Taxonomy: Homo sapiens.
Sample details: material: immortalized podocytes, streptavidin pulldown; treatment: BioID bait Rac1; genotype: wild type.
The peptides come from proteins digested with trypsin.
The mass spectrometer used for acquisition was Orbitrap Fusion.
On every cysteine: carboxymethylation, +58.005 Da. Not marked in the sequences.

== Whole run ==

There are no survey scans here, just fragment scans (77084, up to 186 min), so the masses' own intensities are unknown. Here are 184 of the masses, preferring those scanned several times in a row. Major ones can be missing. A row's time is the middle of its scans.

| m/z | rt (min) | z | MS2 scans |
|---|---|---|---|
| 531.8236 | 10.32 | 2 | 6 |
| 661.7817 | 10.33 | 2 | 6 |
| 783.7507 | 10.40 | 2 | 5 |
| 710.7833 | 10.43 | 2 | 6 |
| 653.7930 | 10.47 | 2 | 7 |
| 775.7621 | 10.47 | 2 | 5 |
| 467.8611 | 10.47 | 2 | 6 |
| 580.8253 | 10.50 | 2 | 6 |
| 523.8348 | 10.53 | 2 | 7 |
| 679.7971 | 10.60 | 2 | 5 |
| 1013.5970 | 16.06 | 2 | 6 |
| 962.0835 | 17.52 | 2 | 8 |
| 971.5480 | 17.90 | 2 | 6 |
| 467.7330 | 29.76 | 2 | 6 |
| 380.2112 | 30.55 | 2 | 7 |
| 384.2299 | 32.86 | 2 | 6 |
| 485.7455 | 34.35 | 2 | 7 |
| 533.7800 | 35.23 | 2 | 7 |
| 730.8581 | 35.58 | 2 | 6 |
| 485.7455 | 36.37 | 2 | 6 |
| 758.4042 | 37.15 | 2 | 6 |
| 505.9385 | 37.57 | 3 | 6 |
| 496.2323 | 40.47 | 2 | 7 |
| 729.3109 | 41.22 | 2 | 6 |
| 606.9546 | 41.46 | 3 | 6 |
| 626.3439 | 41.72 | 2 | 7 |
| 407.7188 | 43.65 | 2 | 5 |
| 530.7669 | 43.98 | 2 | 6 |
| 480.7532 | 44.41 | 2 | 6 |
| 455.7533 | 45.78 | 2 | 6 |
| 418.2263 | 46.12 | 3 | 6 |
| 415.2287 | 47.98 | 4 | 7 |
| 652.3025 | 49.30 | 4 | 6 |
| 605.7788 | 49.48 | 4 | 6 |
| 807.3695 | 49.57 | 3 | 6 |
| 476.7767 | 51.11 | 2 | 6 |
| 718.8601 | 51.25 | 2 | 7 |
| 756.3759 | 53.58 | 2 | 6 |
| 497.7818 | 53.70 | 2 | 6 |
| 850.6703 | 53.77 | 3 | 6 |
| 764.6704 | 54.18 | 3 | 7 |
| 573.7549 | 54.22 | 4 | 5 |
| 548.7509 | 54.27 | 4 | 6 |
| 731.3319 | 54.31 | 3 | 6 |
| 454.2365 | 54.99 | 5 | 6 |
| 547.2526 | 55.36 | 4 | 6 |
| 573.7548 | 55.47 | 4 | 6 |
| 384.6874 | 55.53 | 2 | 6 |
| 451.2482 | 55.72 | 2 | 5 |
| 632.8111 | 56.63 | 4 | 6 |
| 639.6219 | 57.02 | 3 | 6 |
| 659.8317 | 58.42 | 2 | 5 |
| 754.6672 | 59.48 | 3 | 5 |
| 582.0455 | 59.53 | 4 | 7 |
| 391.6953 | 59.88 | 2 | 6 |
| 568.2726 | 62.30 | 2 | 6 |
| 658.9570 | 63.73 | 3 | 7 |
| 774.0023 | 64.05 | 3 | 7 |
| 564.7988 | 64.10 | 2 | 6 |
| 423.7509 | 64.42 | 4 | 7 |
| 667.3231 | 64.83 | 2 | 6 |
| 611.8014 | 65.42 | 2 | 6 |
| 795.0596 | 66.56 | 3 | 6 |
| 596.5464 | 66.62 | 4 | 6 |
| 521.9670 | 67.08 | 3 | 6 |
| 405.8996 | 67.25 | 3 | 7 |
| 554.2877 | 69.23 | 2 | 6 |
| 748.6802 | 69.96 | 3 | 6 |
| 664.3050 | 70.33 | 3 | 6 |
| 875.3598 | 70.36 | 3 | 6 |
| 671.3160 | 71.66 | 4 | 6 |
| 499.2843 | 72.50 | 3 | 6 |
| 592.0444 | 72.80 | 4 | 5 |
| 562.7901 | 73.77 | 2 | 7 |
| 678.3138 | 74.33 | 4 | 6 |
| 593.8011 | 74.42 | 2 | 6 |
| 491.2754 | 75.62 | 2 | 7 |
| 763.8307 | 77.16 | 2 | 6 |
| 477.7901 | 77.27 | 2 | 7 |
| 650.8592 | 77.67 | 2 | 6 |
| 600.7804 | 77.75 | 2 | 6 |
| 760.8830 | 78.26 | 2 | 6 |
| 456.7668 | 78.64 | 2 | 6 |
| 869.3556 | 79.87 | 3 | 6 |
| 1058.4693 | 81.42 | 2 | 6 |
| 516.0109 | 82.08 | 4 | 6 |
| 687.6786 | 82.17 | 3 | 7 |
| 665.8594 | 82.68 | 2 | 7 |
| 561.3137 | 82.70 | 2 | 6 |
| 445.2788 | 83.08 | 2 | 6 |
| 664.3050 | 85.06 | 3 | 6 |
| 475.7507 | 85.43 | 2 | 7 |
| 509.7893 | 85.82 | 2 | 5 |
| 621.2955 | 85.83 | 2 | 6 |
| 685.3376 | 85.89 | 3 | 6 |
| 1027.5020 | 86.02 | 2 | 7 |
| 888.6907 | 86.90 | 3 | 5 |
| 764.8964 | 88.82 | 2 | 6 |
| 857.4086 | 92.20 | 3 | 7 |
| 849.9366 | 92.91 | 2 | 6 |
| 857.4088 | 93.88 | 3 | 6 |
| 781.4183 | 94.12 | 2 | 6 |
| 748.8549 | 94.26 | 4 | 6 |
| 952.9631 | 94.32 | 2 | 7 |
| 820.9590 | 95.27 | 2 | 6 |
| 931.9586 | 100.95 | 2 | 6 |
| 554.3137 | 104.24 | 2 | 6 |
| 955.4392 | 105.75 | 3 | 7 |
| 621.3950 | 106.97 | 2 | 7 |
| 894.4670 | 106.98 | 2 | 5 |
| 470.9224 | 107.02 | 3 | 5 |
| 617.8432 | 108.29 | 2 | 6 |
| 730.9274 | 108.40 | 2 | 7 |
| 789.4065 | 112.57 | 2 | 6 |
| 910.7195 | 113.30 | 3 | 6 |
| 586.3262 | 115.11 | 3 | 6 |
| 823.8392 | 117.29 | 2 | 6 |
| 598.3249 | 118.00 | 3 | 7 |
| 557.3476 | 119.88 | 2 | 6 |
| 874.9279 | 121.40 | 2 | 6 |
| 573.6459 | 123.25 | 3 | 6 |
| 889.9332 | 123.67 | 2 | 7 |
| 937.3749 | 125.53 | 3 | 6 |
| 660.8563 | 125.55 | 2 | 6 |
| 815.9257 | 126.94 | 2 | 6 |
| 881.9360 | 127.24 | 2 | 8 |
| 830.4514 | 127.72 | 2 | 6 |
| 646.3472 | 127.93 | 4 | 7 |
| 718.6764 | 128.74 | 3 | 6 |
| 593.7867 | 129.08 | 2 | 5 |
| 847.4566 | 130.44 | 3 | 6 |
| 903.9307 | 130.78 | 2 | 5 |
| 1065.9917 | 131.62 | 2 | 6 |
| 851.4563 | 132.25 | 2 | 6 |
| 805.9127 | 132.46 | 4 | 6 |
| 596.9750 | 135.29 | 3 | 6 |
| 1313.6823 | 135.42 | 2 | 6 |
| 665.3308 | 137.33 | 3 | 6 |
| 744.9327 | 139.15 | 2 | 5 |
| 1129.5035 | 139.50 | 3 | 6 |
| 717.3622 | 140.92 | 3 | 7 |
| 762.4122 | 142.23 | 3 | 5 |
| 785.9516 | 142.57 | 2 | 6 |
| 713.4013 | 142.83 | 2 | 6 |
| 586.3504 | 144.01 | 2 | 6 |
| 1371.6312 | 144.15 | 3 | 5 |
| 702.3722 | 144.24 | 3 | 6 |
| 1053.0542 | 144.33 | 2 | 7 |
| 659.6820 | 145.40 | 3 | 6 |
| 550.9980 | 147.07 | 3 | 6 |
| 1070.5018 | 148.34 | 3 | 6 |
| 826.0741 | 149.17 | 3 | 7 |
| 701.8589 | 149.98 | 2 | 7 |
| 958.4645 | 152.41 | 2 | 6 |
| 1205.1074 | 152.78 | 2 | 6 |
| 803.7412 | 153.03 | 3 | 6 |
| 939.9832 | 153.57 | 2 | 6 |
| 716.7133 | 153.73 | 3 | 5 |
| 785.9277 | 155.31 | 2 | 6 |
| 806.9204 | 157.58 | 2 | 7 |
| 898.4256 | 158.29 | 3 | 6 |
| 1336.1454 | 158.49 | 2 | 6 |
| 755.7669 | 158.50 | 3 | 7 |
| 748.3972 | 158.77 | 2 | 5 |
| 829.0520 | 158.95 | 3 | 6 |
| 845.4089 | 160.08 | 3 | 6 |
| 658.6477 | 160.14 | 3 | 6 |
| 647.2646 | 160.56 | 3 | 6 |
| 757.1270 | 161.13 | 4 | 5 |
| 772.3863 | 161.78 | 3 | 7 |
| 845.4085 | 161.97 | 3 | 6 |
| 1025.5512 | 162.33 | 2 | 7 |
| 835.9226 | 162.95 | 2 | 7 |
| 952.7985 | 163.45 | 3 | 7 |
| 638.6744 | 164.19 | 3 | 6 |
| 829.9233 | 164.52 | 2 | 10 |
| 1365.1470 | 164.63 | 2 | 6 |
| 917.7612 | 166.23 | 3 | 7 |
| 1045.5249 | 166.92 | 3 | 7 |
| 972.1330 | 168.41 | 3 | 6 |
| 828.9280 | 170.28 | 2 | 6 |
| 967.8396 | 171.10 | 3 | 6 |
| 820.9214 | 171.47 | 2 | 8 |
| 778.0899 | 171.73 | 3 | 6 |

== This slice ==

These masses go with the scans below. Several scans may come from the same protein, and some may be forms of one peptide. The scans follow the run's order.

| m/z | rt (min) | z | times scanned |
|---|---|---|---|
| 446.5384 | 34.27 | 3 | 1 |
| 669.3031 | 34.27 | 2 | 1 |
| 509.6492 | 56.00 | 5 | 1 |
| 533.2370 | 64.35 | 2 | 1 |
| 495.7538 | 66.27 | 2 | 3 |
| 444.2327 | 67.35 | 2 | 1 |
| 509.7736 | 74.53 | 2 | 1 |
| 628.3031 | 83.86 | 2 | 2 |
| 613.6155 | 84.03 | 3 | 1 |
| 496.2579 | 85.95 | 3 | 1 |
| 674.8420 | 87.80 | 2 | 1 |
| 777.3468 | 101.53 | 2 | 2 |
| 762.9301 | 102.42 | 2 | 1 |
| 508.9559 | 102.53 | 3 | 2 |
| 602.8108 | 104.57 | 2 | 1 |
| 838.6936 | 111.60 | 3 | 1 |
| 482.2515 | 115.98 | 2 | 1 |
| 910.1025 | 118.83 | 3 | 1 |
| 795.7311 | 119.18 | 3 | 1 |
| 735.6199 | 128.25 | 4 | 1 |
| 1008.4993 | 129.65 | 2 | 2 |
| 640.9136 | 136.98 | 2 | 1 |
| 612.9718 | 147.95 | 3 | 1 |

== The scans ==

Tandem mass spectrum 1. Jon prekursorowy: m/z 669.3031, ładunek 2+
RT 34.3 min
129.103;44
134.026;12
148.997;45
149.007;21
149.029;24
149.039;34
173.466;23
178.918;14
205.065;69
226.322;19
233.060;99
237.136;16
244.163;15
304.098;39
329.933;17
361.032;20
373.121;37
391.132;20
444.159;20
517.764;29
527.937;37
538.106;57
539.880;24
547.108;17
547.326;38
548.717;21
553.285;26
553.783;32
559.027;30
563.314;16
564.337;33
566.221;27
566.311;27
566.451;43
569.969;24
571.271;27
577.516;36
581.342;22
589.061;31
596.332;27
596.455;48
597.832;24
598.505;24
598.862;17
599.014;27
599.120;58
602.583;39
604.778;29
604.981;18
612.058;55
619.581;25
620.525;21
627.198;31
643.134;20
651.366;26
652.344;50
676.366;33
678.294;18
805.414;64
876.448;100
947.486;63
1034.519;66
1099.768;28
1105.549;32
Ranked matches: {"CAASAAEESGAGKK": "99%"}
Source protein: SH2 domain-containing adapter protein B (SHB, Q15464)
Marked peaks: 129.103 = y(1)-H2O; 134.026 = a(1); 205.065 = a(2); 233.060 = b(2); 304.098 = b(3); 373.121 = b(4)-H2O; 391.132 = b(4); 444.159 = b(5)-H2O; 517.764 = y(11)(2+); 547.326 = y(6); 553.285 = y(12)(2+); 553.783 = y(12)(2+) isotope; 676.366 = y(7); 805.414 = y(8); 876.448 = y(9); 947.486 = y(10); 1034.519 = y(11); 1105.549 = y(12)

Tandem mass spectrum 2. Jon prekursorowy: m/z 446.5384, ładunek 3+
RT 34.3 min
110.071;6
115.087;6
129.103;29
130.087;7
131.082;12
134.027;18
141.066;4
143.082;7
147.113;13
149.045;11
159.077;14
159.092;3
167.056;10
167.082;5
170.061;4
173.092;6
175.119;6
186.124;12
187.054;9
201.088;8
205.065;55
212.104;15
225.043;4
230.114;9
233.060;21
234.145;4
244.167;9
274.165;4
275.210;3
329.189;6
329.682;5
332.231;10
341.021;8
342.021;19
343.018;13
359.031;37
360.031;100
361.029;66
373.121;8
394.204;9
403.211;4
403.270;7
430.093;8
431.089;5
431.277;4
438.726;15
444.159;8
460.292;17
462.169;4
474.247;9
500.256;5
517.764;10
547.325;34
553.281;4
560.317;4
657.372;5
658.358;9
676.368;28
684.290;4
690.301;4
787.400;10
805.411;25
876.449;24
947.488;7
The same neutral mass as scan 1, at another charge and at about the same time. The peaks in common include that scan's b(2), y(6), y(7), y(8), y(9), y(10), y(11)(2+) and y(12)(2+).
Ranked matches: {"CAASAAEESGAGKK": "99%"}
Source protein: SH2 domain-containing adapter protein B (SHB, Q15464)
Marked peaks: 115.087 = int AA-CO; 129.103 = y(1)-H2O; 130.087 = y(1)-NH3; 131.082 = int AS-CO; 134.027 = a(1); 141.066 = int AS-H2O; 143.082 = int AA; 147.113 = y(1); 159.077 = int AS; 173.092 = int AE-CO; 186.124 = int GK; 201.088 = int AE; 205.065 = a(2); 212.104 = int AAS-H2O; 230.114 = int AAS; 233.060 = b(2); 274.165 = y(6)(2+); 275.210 = y(2); 329.682 = y(7)-H2O(2+); 332.231 = y(3); 373.121 = b(4)-H2O; 394.204 = y(8)-H2O(2+); 403.211 = y(8)(2+); 403.270 = y(4); 438.726 = y(9)(2+); 444.159 = b(5)-H2O; 460.292 = y(5); 462.169 = b(5); 474.247 = y(10)(2+); 517.764 = y(11)(2+); 547.325 = y(6); 553.281 = y(12)(2+); 658.358 = y(7)-H2O; 676.368 = y(7); 787.400 = y(8)-H2O; 805.411 = y(8); 876.449 = y(9); 947.488 = y(10)

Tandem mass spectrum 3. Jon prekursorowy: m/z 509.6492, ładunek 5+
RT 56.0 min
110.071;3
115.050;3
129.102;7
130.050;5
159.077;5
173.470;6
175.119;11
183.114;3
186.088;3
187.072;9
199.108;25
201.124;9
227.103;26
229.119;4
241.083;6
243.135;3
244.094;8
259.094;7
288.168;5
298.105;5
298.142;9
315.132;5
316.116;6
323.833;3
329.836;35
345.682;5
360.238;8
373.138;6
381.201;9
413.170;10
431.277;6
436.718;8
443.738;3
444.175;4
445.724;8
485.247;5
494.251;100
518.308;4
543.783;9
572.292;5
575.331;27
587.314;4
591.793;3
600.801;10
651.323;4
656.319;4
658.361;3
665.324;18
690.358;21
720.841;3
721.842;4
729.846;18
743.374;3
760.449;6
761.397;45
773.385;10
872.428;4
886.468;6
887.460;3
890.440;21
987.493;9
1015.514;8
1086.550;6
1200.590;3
Ranked matches: {"AASAAAASAAAASAASGSPGPGEGSAGGEKR selected as M+1": "35%"}
Source protein: Transcription intermediary factor 1-beta (TRIM28, Q13263), if the peptide is right
Marked peaks: 175.119 = y(1); 381.201 = y(8)(2+); 436.718 = y(9)-H2O(2+); 445.724 = y(9)(2+); 743.374 = b(10); 761.397 = y(8); 872.428 = y(9)-H2O; 890.440 = y(9)

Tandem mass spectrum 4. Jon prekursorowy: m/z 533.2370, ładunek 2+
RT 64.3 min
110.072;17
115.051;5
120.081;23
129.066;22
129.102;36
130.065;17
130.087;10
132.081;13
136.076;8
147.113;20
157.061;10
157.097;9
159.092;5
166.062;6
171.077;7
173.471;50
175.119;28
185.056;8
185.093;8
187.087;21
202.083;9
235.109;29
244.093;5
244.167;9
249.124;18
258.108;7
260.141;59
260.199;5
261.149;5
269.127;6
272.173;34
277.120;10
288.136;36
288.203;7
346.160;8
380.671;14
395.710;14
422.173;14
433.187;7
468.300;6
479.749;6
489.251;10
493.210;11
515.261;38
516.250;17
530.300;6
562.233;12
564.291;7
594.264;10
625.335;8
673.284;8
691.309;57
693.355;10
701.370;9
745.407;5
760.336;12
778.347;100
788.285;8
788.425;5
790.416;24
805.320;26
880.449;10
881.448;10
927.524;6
Ranked matches: {"TWSPTACGGK": "99%"}
Source protein: SH2 domain-containing adapter protein B (SHB, Q15464)
Marked peaks: 129.102 = y(1)-H2O; 130.087 = y(1)-NH3; 147.113 = y(1); 159.092 = W immonium; 260.141 = a(2); 288.136 = b(2); 346.160 = y(7)(2+); 380.671 = y(8)-H2O(2+); 422.173 = y(4); 493.210 = y(5); 594.264 = y(6); 691.309 = y(7); 760.336 = y(8)-H2O; 778.347 = y(8); 805.320 = b(7)

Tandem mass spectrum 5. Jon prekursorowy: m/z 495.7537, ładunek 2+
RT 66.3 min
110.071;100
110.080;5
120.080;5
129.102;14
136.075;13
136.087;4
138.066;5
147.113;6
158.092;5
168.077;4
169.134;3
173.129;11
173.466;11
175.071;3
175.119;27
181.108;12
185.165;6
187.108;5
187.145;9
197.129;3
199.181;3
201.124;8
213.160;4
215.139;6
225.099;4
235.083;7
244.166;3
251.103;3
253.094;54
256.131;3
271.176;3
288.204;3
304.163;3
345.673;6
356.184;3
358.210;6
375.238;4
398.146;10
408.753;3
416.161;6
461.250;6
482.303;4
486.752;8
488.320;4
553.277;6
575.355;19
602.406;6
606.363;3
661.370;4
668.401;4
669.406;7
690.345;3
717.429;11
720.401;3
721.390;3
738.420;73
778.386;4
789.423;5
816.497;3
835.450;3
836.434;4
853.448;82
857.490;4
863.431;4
Ranked matches: {"HDYSLSLR": "99%"}
Source protein: SH2 domain-containing adapter protein B (SHB, Q15464)
Marked peaks: 110.071 = H immonium; 136.075 = Y immonium; 158.092 = y(1)-NH3; 173.129 = int SL-CO; 175.119 = y(1); 201.124 = int SL; 225.099 = a(2); 235.083 = b(2)-H2O; 251.103 = int YS; 253.094 = b(2); 271.176 = y(2)-NH3; 288.204 = y(2); 358.210 = y(3)-NH3; 375.238 = y(3); 398.146 = b(3)-H2O; 416.161 = b(3); 486.752 = p-H2O(2+); 488.320 = y(4); 575.355 = y(5); 720.401 = y(6)-H2O; 721.390 = y(6)-NH3; 738.420 = y(6); 835.450 = y(7)-H2O; 836.434 = y(7)-NH3; 853.448 = y(7)

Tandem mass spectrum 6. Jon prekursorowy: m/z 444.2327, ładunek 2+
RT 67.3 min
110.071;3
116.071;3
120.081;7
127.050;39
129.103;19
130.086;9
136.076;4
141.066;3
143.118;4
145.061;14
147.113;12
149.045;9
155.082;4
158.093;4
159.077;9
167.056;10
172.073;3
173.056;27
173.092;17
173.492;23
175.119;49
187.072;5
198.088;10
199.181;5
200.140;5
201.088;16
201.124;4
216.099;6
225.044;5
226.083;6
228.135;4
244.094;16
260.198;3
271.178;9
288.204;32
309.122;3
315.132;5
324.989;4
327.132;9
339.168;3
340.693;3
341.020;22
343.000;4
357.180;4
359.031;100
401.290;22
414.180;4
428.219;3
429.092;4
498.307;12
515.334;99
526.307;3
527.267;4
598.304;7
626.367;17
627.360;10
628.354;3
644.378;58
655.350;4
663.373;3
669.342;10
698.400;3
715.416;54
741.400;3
Ranked matches: {"GDAENLLR": "99%"}
Source protein: SH2 domain-containing adapter protein B (SHB, Q15464)
Marked peaks: 145.061 = a(2); 158.093 = y(1)-NH3; 159.077 = int DA-CO; 173.056 = b(2); 173.092 = int AE-CO; 175.119 = y(1); 187.072 = int DA; 200.140 = int NL-CO; 201.088 = int AE; 216.099 = a(3); 226.083 = b(3)-H2O; 228.135 = int NL; 244.094 = b(3); 271.178 = y(2)-NH3; 288.204 = y(2); 315.132 = int AEN; 339.168 = int ENL-H2O; 357.180 = int ENL; 401.290 = y(3); 428.219 = int AENL; 498.307 = y(4)-NH3; 515.334 = y(4); 626.367 = y(5)-H2O; 644.378 = y(5); 715.416 = y(6)

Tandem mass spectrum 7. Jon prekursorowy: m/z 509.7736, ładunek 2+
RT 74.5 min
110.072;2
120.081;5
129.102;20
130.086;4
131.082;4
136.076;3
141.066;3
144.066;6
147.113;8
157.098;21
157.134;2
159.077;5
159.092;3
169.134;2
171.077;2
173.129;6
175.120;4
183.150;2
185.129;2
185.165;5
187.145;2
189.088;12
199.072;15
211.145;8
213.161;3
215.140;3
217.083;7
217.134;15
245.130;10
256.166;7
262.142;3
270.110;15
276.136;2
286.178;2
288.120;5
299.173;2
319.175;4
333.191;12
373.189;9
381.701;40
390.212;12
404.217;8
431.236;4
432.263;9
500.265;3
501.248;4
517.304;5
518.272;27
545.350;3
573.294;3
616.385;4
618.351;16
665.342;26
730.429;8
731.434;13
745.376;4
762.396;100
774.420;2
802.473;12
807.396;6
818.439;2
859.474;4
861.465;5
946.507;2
Ranked matches: {"DTALTIAADK": "99%"}
Source protein: Ankyrin repeat domain-containing protein 17 (ANKRD17, O75179) (or a close relative)
Marked peaks: 129.102 = y(1)-H2O; 130.086 = y(1)-NH3; 147.113 = y(1); 189.088 = a(2); 199.072 = b(2)-H2O; 217.083 = b(2); 262.142 = y(2); 270.110 = b(3)-H2O; 286.178 = int TAL; 288.120 = b(3); 404.217 = y(4); 517.304 = y(5); 618.351 = y(6); 731.434 = y(7); 802.473 = y(8)
Further peaks fit a co-eluting peptide: GVVPFQAGSR, charge 2, m/z 509.28; its peaks: 157.098 = b(2); 175.120 = y(1); 256.166 = b(3); 319.175 = y(3); 390.212 = y(4); 518.272 = y(5); 665.342 = y(6); 762.396 = y(7); 861.465 = y(8)

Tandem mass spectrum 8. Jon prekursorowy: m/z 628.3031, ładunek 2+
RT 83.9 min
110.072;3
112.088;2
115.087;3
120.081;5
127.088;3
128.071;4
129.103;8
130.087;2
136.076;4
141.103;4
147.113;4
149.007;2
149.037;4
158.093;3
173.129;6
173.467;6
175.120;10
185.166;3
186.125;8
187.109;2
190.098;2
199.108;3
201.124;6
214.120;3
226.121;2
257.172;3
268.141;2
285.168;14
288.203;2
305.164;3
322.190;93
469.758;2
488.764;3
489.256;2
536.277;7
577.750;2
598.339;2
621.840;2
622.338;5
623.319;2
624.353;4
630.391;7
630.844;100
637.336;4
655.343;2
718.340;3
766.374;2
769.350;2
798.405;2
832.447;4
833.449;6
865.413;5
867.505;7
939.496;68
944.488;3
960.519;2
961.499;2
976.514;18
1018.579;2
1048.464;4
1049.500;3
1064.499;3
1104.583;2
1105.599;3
Ranked matches: not identified

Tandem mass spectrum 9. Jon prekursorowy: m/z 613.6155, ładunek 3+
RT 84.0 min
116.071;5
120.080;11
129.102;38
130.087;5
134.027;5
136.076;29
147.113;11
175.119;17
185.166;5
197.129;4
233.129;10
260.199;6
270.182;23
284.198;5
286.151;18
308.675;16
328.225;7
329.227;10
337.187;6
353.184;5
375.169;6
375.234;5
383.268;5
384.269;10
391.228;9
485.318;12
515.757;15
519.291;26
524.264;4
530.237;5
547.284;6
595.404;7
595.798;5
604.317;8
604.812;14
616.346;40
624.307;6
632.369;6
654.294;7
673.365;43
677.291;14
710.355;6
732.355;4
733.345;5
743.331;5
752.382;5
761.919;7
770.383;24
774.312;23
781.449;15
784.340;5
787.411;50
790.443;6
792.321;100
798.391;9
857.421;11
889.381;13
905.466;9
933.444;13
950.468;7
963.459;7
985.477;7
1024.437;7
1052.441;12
Ranked matches: {"ERDFEDPYNGPGSSLR": "99%"}
Source protein: SH2 domain-containing adapter protein B (SHB, Q15464)
Marked peaks: 120.080 = F immonium; 136.076 = Y immonium; 175.119 = y(1); 286.151 = b(2); 308.675 = y(6)(2+); 337.187 = y(7)(2+); 375.169 = int PYN; 375.234 = y(3); 515.757 = y(10)-NH3(2+); 519.291 = y(5); 524.264 = y(10)(2+); 530.237 = b(4)-H2O; 616.346 = y(6); 673.365 = y(7); 677.291 = b(5); 770.383 = y(8)-NH3; 774.312 = b(6)-H2O; 787.411 = y(8); 792.321 = b(6); 889.381 = b(7); 933.444 = y(9)-NH3; 950.468 = y(9); 1024.437 = a(8); 1052.441 = b(8)
Further peaks fit a co-eluting peptide: QLQFYTEAAR, charge 2, m/z 613.81; its peaks: 547.284 = y(5); 710.355 = y(6); 857.421 = y(7); 985.477 = y(8)

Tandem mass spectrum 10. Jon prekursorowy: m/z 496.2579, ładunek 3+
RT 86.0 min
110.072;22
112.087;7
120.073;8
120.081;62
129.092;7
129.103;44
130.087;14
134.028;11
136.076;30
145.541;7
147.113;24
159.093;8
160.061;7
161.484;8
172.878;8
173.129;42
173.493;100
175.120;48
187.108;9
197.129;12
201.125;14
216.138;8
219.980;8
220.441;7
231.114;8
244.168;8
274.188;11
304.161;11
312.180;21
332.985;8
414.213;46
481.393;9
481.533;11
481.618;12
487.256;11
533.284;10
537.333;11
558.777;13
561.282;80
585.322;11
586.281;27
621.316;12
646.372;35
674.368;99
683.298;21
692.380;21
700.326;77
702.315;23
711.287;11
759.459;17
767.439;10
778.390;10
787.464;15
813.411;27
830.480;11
Ranked matches: {"RQEFLLNCLHR": "99%"}
Source protein: RalA-binding protein 1 (RALBP1, Q15311)
Marked peaks: 110.072 = H immonium; 112.087 = R-NH3 immonium; 120.081 = F immonium; 175.120 = y(1); 312.180 = y(2); 414.213 = b(3); 533.284 = a(4); 561.282 = b(4); 586.281 = y(4); 646.372 = a(5); 674.368 = b(5); 683.298 = y(5)-NH3; 700.326 = y(5); 813.411 = y(6)

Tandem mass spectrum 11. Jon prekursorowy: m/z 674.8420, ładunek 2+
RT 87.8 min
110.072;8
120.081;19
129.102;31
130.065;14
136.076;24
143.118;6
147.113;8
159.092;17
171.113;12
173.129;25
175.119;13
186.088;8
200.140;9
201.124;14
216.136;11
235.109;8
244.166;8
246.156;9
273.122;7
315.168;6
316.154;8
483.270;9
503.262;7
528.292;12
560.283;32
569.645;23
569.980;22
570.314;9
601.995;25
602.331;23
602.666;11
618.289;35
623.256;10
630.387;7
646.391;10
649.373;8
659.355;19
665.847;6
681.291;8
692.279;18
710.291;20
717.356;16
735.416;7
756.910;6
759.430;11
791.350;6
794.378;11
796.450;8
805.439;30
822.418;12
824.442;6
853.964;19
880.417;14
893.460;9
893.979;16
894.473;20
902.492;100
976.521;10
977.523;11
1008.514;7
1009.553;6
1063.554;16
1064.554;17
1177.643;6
Ranked matches: {"QVDIVITCTGNK": "90%"}
Source protein: Adenosylhomocysteinase 3 (AHCYL2, Q96HN2)
Marked peaks: 129.102 = y(1)-H2O; 147.113 = y(1); 200.140 = a(2); 315.168 = a(3); 665.847 = p-H2O(2+); 681.291 = y(6); 794.378 = y(7)

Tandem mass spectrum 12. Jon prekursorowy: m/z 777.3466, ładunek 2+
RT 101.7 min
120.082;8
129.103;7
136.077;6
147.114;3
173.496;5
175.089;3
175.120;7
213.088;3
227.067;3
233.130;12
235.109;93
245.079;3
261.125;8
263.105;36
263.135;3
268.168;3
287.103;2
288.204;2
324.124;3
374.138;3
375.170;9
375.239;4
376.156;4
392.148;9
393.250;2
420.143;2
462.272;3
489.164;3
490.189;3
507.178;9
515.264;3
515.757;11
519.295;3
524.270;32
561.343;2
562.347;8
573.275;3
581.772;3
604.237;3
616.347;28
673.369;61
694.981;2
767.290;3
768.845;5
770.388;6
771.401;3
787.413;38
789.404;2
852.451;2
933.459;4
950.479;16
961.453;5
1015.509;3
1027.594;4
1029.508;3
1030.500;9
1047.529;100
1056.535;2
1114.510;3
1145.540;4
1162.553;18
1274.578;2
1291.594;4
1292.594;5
Against scan 9, this peptide measures about 285.15 Da lighter. Recurring here: scan 9's y(1), y(3), y(5), y(6), y(7), y(8), y(9) and y(10)(2+). Shifted by that mass: that scan's b(5) to 392.148 (b(3) here), b(6) to 507.178 (b(4) here), b(7) to 604.237 (b(5) here), b(8) to 767.290 (b(6) here).
Ranked matches: {"DFEDPYNGPGSSLR": "99%"}
Source protein: SH2 domain-containing adapter protein B (SHB, Q15464)
Marked peaks: 120.082 = F immonium; 136.077 = Y immonium; 175.120 = y(1); 213.088 = int DP; 227.067 = int ED-H2O; 233.130 = int PY-CO; 235.109 = a(2); 245.079 = int ED; 261.125 = int PY; 263.105 = b(2); 288.204 = y(2); 374.138 = b(3)-H2O; 375.170 = int PYN; 375.239 = y(3); 376.156 = int DPY; 392.148 = b(3); 462.272 = y(4); 489.164 = b(4)-H2O; 507.178 = b(4); 515.264 = y(10)-H2O(2+); 515.757 = y(10)-NH3(2+); 519.295 = y(5); 524.270 = y(10)(2+); 573.275 = y(11)-NH3(2+); 604.237 = b(5); 616.347 = y(6); 673.369 = y(7); 767.290 = b(6); 768.845 = p-NH3(2+); 770.388 = y(8)-NH3; 787.413 = y(8); 933.459 = y(9)-NH3; 950.479 = y(9); 1029.508 = y(10)-H2O; 1030.500 = y(10)-NH3; 1047.529 = y(10); 1145.540 = y(11)-NH3; 1162.553 = y(11); 1274.578 = y(12)-NH3; 1291.594 = y(12); 1292.594 = y(12) isotope

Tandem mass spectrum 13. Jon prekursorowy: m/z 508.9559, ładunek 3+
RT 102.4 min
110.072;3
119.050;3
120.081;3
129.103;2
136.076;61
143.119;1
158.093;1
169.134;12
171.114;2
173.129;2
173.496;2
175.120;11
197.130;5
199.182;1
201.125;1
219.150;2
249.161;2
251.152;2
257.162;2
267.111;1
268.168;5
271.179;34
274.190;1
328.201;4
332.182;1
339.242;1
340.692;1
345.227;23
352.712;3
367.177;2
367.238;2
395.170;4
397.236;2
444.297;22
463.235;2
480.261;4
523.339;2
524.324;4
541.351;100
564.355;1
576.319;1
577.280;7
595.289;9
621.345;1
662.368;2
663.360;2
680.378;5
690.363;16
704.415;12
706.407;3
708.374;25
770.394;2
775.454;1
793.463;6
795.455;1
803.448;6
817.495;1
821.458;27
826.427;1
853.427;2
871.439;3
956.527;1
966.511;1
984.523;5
Ranked matches: {"GAEHLSLLYPVAVR": "99%"}
Source protein: SH2 domain-containing adapter protein B (SHB, Q15464)
Marked peaks: 110.072 = H immonium; 136.076 = Y immonium; 143.119 = int VA-CO; 158.093 = y(1)-NH3; 169.134 = int PV-CO; 171.114 = int VA; 173.129 = int LS-CO; 175.120 = y(1); 197.130 = int PV; 201.125 = int LS; 251.152 = int HL; 257.162 = y(2)-NH3; 267.111 = int EH; 268.168 = int PVA; 271.179 = y(5)(2+); 274.190 = y(2); 328.201 = y(3)-NH3; 345.227 = y(3); 352.712 = y(6)(2+); 367.177 = a(4); 367.238 = int PVAV; 395.170 = b(4); 444.297 = y(4); 524.324 = y(5)-NH3; 541.351 = y(5); 577.280 = b(6)-H2O; 595.289 = b(6); 680.378 = a(7); 690.363 = b(7)-H2O; 704.415 = y(6); 708.374 = b(7); 793.463 = a(8); 803.448 = b(8)-H2O; 817.495 = y(7); 821.458 = b(8); 956.527 = a(9); 966.511 = b(9)-H2O; 984.523 = b(9)

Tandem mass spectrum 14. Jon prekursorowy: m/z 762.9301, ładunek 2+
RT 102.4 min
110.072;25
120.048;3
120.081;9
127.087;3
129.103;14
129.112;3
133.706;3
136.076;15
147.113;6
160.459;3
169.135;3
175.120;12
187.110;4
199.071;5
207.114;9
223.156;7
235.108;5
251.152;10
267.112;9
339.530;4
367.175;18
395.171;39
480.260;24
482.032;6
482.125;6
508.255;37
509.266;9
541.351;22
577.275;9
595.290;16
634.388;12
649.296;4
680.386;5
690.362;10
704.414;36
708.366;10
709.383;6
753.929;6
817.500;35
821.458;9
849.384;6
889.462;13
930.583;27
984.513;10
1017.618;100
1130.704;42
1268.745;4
The same neutral mass as scan 13, in a different charge state and at about the same time. Recurring here: scan 13's b(6), b(7), b(8), b(9), y(1), y(5), y(6) and y(7).
Ranked matches: {"GAEHLSLLYPVAVR": "99%"}
Source protein: SH2 domain-containing adapter protein B (SHB, Q15464)
Marked peaks: 110.072 = H immonium; 136.076 = Y immonium; 175.120 = y(1); 223.156 = int HL-CO; 251.152 = int HL; 267.112 = int EH; 367.175 = a(4); 395.171 = b(4); 480.260 = a(5); 508.255 = b(5); 541.351 = y(5); 577.275 = b(6)-H2O; 595.290 = b(6); 634.388 = y(11)(2+); 690.362 = b(7)-H2O; 704.414 = y(6); 708.366 = b(7); 753.929 = p-H2O(2+); 817.500 = y(7); 821.458 = b(8); 930.583 = y(8); 984.513 = b(9); 1017.618 = y(9); 1130.704 = y(10)

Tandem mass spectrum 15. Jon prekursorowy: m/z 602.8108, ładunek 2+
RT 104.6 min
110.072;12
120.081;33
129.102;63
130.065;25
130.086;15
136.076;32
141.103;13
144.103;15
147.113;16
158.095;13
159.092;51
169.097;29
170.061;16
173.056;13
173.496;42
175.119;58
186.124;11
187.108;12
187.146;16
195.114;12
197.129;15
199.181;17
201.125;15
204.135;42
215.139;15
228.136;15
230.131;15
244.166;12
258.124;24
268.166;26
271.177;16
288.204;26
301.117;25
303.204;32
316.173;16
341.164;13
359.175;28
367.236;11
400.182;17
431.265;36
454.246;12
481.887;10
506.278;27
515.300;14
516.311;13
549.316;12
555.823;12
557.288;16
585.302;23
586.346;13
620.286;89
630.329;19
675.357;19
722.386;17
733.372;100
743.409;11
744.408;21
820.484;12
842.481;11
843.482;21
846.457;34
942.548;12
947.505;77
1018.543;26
Ranked matches: {"WATIIGQCVR": "99%"}
Source protein: Serine protease FAM111A (FAM111A, Q96PZ2)
Marked peaks: 158.095 = y(1)-NH3; 159.092 = W immonium; 175.119 = y(1); 230.131 = a(2); 258.124 = b(2); 341.164 = b(3)-H2O; 359.175 = b(3); 454.246 = b(4)-H2O; 620.286 = y(5); 733.372 = y(6); 846.457 = y(7); 947.505 = y(8); 1018.543 = y(9)

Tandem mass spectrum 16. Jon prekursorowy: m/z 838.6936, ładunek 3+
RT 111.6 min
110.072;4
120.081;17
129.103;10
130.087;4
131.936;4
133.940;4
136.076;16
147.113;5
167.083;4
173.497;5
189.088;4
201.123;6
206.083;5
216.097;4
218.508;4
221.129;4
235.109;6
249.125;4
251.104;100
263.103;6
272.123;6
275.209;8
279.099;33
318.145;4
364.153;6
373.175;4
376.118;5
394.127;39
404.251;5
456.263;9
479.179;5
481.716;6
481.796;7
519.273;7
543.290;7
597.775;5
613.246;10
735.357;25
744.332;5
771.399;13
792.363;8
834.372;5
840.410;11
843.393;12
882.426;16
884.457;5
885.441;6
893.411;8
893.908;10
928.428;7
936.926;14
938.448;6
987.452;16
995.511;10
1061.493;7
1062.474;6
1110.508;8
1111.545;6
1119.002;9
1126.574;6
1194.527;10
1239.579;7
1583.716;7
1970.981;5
Ranked matches: {"DYDFTSTTTNEEDLFSEDEKK": "99%"}
Source protein: Cysteine protease ATG4C (ATG4C, Q96DT6)
Marked peaks: 120.081 = F immonium; 129.103 = y(1)-H2O; 130.087 = y(1)-NH3; 136.076 = Y immonium; 147.113 = y(1); 189.088 = int TS; 216.097 = int TN; 221.129 = int FT-CO; 235.109 = int FS; 249.125 = int FT; 251.104 = a(2); 263.103 = int DF; 275.209 = y(2); 279.099 = b(2); 364.153 = int DFT; 373.175 = int DEK; 376.118 = b(3)-H2O; 394.127 = b(3); 404.251 = y(3); 479.179 = int FSED; 735.357 = y(6); 792.363 = y(13)(2+); 834.372 = y(14)-NH3(2+); 882.426 = y(7); 893.411 = y(15)(2+); 893.908 = y(15)(2+) isotope; 936.926 = y(16)(2+); 987.452 = y(17)(2+); 995.511 = y(8); 1239.579 = y(10); 1583.716 = y(13)

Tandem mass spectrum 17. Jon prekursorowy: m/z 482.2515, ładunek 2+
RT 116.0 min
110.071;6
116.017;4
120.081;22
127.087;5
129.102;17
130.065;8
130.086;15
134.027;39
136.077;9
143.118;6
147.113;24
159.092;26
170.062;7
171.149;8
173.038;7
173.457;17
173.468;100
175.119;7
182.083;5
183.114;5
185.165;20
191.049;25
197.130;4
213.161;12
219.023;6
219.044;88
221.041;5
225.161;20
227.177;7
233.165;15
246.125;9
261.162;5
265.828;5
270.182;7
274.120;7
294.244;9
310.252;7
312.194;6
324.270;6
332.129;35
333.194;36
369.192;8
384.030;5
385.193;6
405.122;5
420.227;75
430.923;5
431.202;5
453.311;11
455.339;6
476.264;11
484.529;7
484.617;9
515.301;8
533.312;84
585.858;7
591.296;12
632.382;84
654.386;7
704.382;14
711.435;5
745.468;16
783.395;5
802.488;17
Ranked matches: {"CGLVLSWK": "99%"}
Source protein: RNA-binding protein 25 (RBM25, P49756)
Marked peaks: 129.102 = y(1)-H2O; 130.086 = y(1)-NH3; 134.027 = a(1); 147.113 = y(1); 159.092 = W immonium; 185.165 = int LV-CO; 191.049 = a(2); 213.161 = int LV; 219.044 = b(2); 246.125 = int SW-CO; 270.182 = int GLV; 274.120 = int SW; 332.129 = b(3); 333.194 = y(2); 420.227 = y(3); 431.202 = b(4); 515.301 = y(4)-H2O; 533.312 = y(4); 632.382 = y(5); 745.468 = y(6); 802.488 = y(7)

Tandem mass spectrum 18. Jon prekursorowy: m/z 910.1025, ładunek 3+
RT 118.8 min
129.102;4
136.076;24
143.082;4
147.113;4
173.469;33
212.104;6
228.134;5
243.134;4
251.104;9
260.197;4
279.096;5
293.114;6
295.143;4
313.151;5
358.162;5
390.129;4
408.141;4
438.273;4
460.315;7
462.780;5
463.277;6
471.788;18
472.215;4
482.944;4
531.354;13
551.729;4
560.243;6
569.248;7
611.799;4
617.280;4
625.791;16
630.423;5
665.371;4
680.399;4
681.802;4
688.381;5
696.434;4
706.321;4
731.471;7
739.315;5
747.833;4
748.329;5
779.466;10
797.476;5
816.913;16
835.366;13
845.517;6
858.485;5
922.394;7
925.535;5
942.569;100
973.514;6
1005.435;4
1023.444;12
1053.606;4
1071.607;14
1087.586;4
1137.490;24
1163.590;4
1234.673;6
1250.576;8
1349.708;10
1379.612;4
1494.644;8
Ranked matches: {"AAYDREESTNLEDYEPNTVASLLK": "99%"}
Source protein: RalA-binding protein 1 (RALBP1, Q15311)
Marked peaks: 129.102 = y(1)-H2O; 136.076 = Y immonium; 143.082 = b(2); 147.113 = y(1); 212.104 = int PN; 228.134 = int NL; 243.134 = int LE; 260.197 = y(2); 293.114 = int YE; 295.143 = int PNT-H2O; 313.151 = int PNT; 358.162 = int LED; 390.129 = int EDY-H2O; 408.141 = int EDY; 460.315 = y(4); 462.780 = y(9)-H2O(2+); 463.277 = y(9)-NH3(2+); 471.788 = y(9)(2+); 531.354 = y(5); 560.243 = b(5)-NH3; 569.248 = b(10)(2+); 617.280 = b(11)-NH3(2+); 625.791 = b(11)(2+); 630.423 = y(6); 681.802 = b(12)-NH3(2+); 706.321 = b(6); 731.471 = y(7); 739.315 = b(13)-NH3(2+); 747.833 = b(13)(2+); 748.329 = b(13)(2+) isotope; 835.366 = b(7); 845.517 = y(8); 922.394 = b(8); 925.535 = y(9)-NH3; 942.569 = y(9); 1005.435 = b(9)-H2O; 1023.444 = b(9); 1053.606 = y(10)-H2O; 1071.607 = y(10); 1137.490 = b(10); 1234.673 = y(11); 1250.576 = b(11); 1349.708 = y(12); 1379.612 = b(12); 1494.644 = b(13)

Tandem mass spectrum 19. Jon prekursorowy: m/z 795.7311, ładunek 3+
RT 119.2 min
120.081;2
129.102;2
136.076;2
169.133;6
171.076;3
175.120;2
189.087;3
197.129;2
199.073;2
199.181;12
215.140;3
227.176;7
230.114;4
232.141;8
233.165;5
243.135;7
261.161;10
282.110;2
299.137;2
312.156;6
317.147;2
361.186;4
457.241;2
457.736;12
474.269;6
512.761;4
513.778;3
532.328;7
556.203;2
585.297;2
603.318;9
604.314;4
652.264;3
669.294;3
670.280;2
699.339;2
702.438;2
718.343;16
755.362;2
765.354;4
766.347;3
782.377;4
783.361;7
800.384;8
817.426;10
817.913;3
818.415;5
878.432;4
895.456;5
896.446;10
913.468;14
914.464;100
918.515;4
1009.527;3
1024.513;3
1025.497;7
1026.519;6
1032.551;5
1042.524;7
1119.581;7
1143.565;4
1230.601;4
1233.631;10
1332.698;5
Ranked matches: {"LIENNDTILESTQPVDELEGR": "99%"}
Source protein: Serine protease FAM111A (FAM111A, Q96PZ2)
Marked peaks: 169.133 = int PV-CO; 171.076 = int ST-H2O; 175.120 = y(1); 189.087 = int ST; 197.129 = int PV; 199.181 = a(2); 215.140 = int TI; 227.176 = b(2); 230.114 = int TQ; 232.141 = y(2); 243.135 = int IE; 299.137 = int STQ-H2O; 312.156 = int PVD; 317.147 = int STQ; 361.186 = y(3); 457.241 = y(4)-NH3; 457.736 = y(8)(2+); 474.269 = y(4); 512.761 = y(9)-H2O(2+); 585.297 = y(5)-H2O; 603.318 = y(5); 699.339 = b(6); 718.343 = y(6); 782.377 = b(7)-H2O; 783.361 = b(7)-NH3; 800.384 = b(7); 895.456 = b(8)-H2O; 896.446 = b(8)-NH3; 913.468 = b(8); 914.464 = y(8); 1009.527 = b(9)-NH3; 1024.513 = y(9)-H2O; 1025.497 = y(9)-NH3; 1042.524 = y(9); 1143.565 = y(10); 1230.601 = y(11)

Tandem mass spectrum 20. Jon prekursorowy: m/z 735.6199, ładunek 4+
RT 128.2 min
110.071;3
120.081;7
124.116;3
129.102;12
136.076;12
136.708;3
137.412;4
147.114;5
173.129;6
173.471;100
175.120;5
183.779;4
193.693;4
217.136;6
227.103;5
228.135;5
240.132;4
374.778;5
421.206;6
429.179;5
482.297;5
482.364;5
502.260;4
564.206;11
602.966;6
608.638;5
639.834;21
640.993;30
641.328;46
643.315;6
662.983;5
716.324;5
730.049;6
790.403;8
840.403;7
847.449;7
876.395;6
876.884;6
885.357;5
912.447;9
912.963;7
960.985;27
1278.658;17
Ranked matches: {"EKYVLGQNSPPFDSVPEVIHYYTTR": "90%"}
Source protein: SH2 domain-containing adapter protein B (SHB, Q15464)
Marked peaks: 110.071 = H immonium; 120.081 = F immonium; 136.076 = Y immonium; 175.120 = y(1); 240.132 = b(2)-H2O; 421.206 = b(3); 502.260 = b(4)-H2O; 608.638 = y(15)(3+); 639.834 = y(10)(2+); 640.993 = y(16)(3+); 641.328 = y(16)(3+) isotope; 643.315 = int PPFDSV; 790.403 = y(13)(2+); 840.403 = y(6); 912.447 = y(15)(2+); 960.985 = y(16)(2+); 1278.658 = y(10)

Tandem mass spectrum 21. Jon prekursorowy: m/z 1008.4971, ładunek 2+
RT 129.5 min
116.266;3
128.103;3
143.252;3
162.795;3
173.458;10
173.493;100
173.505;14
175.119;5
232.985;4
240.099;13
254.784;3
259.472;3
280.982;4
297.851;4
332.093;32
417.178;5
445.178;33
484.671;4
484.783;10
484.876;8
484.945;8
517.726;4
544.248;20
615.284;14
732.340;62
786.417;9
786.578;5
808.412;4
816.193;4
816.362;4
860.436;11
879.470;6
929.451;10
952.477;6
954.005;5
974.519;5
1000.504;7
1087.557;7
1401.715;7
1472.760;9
Ranked matches: {"[Acetyl]-ACGLVASNLNLKPGECLR": "99%"}
Source protein: Galectin-1 (LGALS1, P09382)
Marked peaks: 175.119 = y(1); 332.093 = b(3); 445.178 = b(4); 544.248 = b(5); 615.284 = b(6); 732.340 = y(6); 786.417 = y(14)(2+); 816.362 = b(8); 860.436 = y(7); 929.451 = b(9); 1087.557 = y(9); 1401.715 = y(12); 1472.760 = y(13)

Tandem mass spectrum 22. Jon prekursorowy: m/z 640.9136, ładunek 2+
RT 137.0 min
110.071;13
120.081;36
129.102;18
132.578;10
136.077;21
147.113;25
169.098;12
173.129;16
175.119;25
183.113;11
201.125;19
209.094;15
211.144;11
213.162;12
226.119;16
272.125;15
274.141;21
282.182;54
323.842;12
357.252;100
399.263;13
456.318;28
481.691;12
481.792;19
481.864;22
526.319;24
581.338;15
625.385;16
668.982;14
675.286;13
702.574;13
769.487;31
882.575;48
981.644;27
Ranked matches: {"LSVVLEALVPLK": "99%"}
Source protein: Coiled-coil domain-containing protein 71 (CCDC71, Q8IV32)
Marked peaks: 129.102 = y(1)-H2O; 147.113 = y(1); 173.129 = a(2); 183.113 = b(2)-H2O; 201.125 = b(2); 211.144 = int PL; 213.162 = int VL; 282.182 = b(3)-H2O; 357.252 = y(3); 399.263 = b(4); 456.318 = y(4); 769.487 = y(7); 882.575 = y(8); 981.644 = y(9)

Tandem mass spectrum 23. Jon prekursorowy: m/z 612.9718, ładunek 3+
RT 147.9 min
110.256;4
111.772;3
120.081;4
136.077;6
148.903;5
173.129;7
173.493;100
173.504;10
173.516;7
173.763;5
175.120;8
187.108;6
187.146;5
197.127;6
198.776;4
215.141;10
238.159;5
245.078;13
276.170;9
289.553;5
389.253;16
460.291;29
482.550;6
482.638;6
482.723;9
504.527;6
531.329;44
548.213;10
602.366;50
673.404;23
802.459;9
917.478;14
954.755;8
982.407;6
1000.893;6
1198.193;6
Ranked matches: {"LTSSVSCALDEAAAALTR": "99%"}
Source protein: Ankyrin repeat domain-containing protein 17 (ANKRD17, O75179) (or a close relative)
Marked peaks: 175.120 = y(1); 187.108 = int SV; 187.146 = a(2); 197.127 = b(2)-H2O; 215.141 = b(2); 245.078 = int DE; 276.170 = y(2); 389.253 = y(3); 460.291 = y(4); 531.329 = y(5); 602.366 = y(6); 673.404 = y(7); 917.478 = y(9)

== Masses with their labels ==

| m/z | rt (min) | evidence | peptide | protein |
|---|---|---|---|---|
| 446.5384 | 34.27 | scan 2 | CAASAAEESGAGKK | SHB |
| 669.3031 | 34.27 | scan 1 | CAASAAEESGAGKK | SHB |
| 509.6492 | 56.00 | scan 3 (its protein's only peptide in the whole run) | AASAAAASAAAASAASGSPGPGEGSAGGEKR selected as M+1 (only a guess) | TRIM28, if the peptide is right (rests on one peptide) |
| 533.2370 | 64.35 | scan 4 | TWSPTACGGK | SHB |
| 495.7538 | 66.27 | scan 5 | HDYSLSLR | SHB |
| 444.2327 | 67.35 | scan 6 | GDAENLLR | SHB |
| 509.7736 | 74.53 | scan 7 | DTALTIAADK | ANKRD17 (or a close relative) |
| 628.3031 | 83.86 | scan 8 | unlabelled | - |
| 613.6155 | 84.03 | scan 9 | ERDFEDPYNGPGSSLR | SHB |
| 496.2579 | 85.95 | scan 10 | RQEFLLNCLHR | RALBP1 |
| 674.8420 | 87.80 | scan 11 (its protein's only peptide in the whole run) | QVDIVITCTGNK | AHCYL2 (rests on one peptide) |
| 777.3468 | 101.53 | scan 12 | DFEDPYNGPGSSLR | SHB |
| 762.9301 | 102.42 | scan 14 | GAEHLSLLYPVAVR | SHB |
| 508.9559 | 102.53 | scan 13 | GAEHLSLLYPVAVR | SHB |
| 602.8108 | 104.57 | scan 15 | WATIIGQCVR | FAM111A |
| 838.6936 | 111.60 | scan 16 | DYDFTSTTTNEEDLFSEDEKK | ATG4C |
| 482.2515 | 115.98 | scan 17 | CGLVLSWK | RBM25 |
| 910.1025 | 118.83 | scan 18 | AAYDREESTNLEDYEPNTVASLLK | RALBP1 |
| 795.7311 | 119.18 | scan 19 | LIENNDTILESTQPVDELEGR | FAM111A |
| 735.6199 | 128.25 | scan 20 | EKYVLGQNSPPFDSVPEVIHYYTTR | SHB |
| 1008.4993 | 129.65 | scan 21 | [Acetyl]-ACGLVASNLNLKPGECLR | LGALS1 |
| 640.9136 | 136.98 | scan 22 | LSVVLEALVPLK | CCDC71 |
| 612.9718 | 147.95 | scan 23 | LTSSVSCALDEAAAALTR | ANKRD17 (or a close relative) |

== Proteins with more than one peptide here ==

- Scans 1, 2, 4, 5, 6, 9, 12, 13, 14 and 20: 8 peptides of SH2 domain-containing adapter protein B (SHB, Q15464). These scans cover residues 89-104, 209-218, 224-237, 418-425, 442-449, 464-488 and 494-507 of its 509 residues.
- Scans 7 and 23: 2 peptides of Ankyrin repeat domain-containing protein 17 (ANKRD17, O75179). These scans cover residues 204-221 and 1321-1330 of its 2603 residues. Each could also come from a close relative.
- Scans 10 and 18: 2 peptides of RalA-binding protein 1 (RALBP1, Q15311). These scans cover residues 245-268 and 404-414 of its 655 residues.
- Scans 15 and 19: 2 peptides of Serine protease FAM111A (FAM111A, Q96PZ2). These scans cover residues 242-262 and 400-409 of its 611 residues.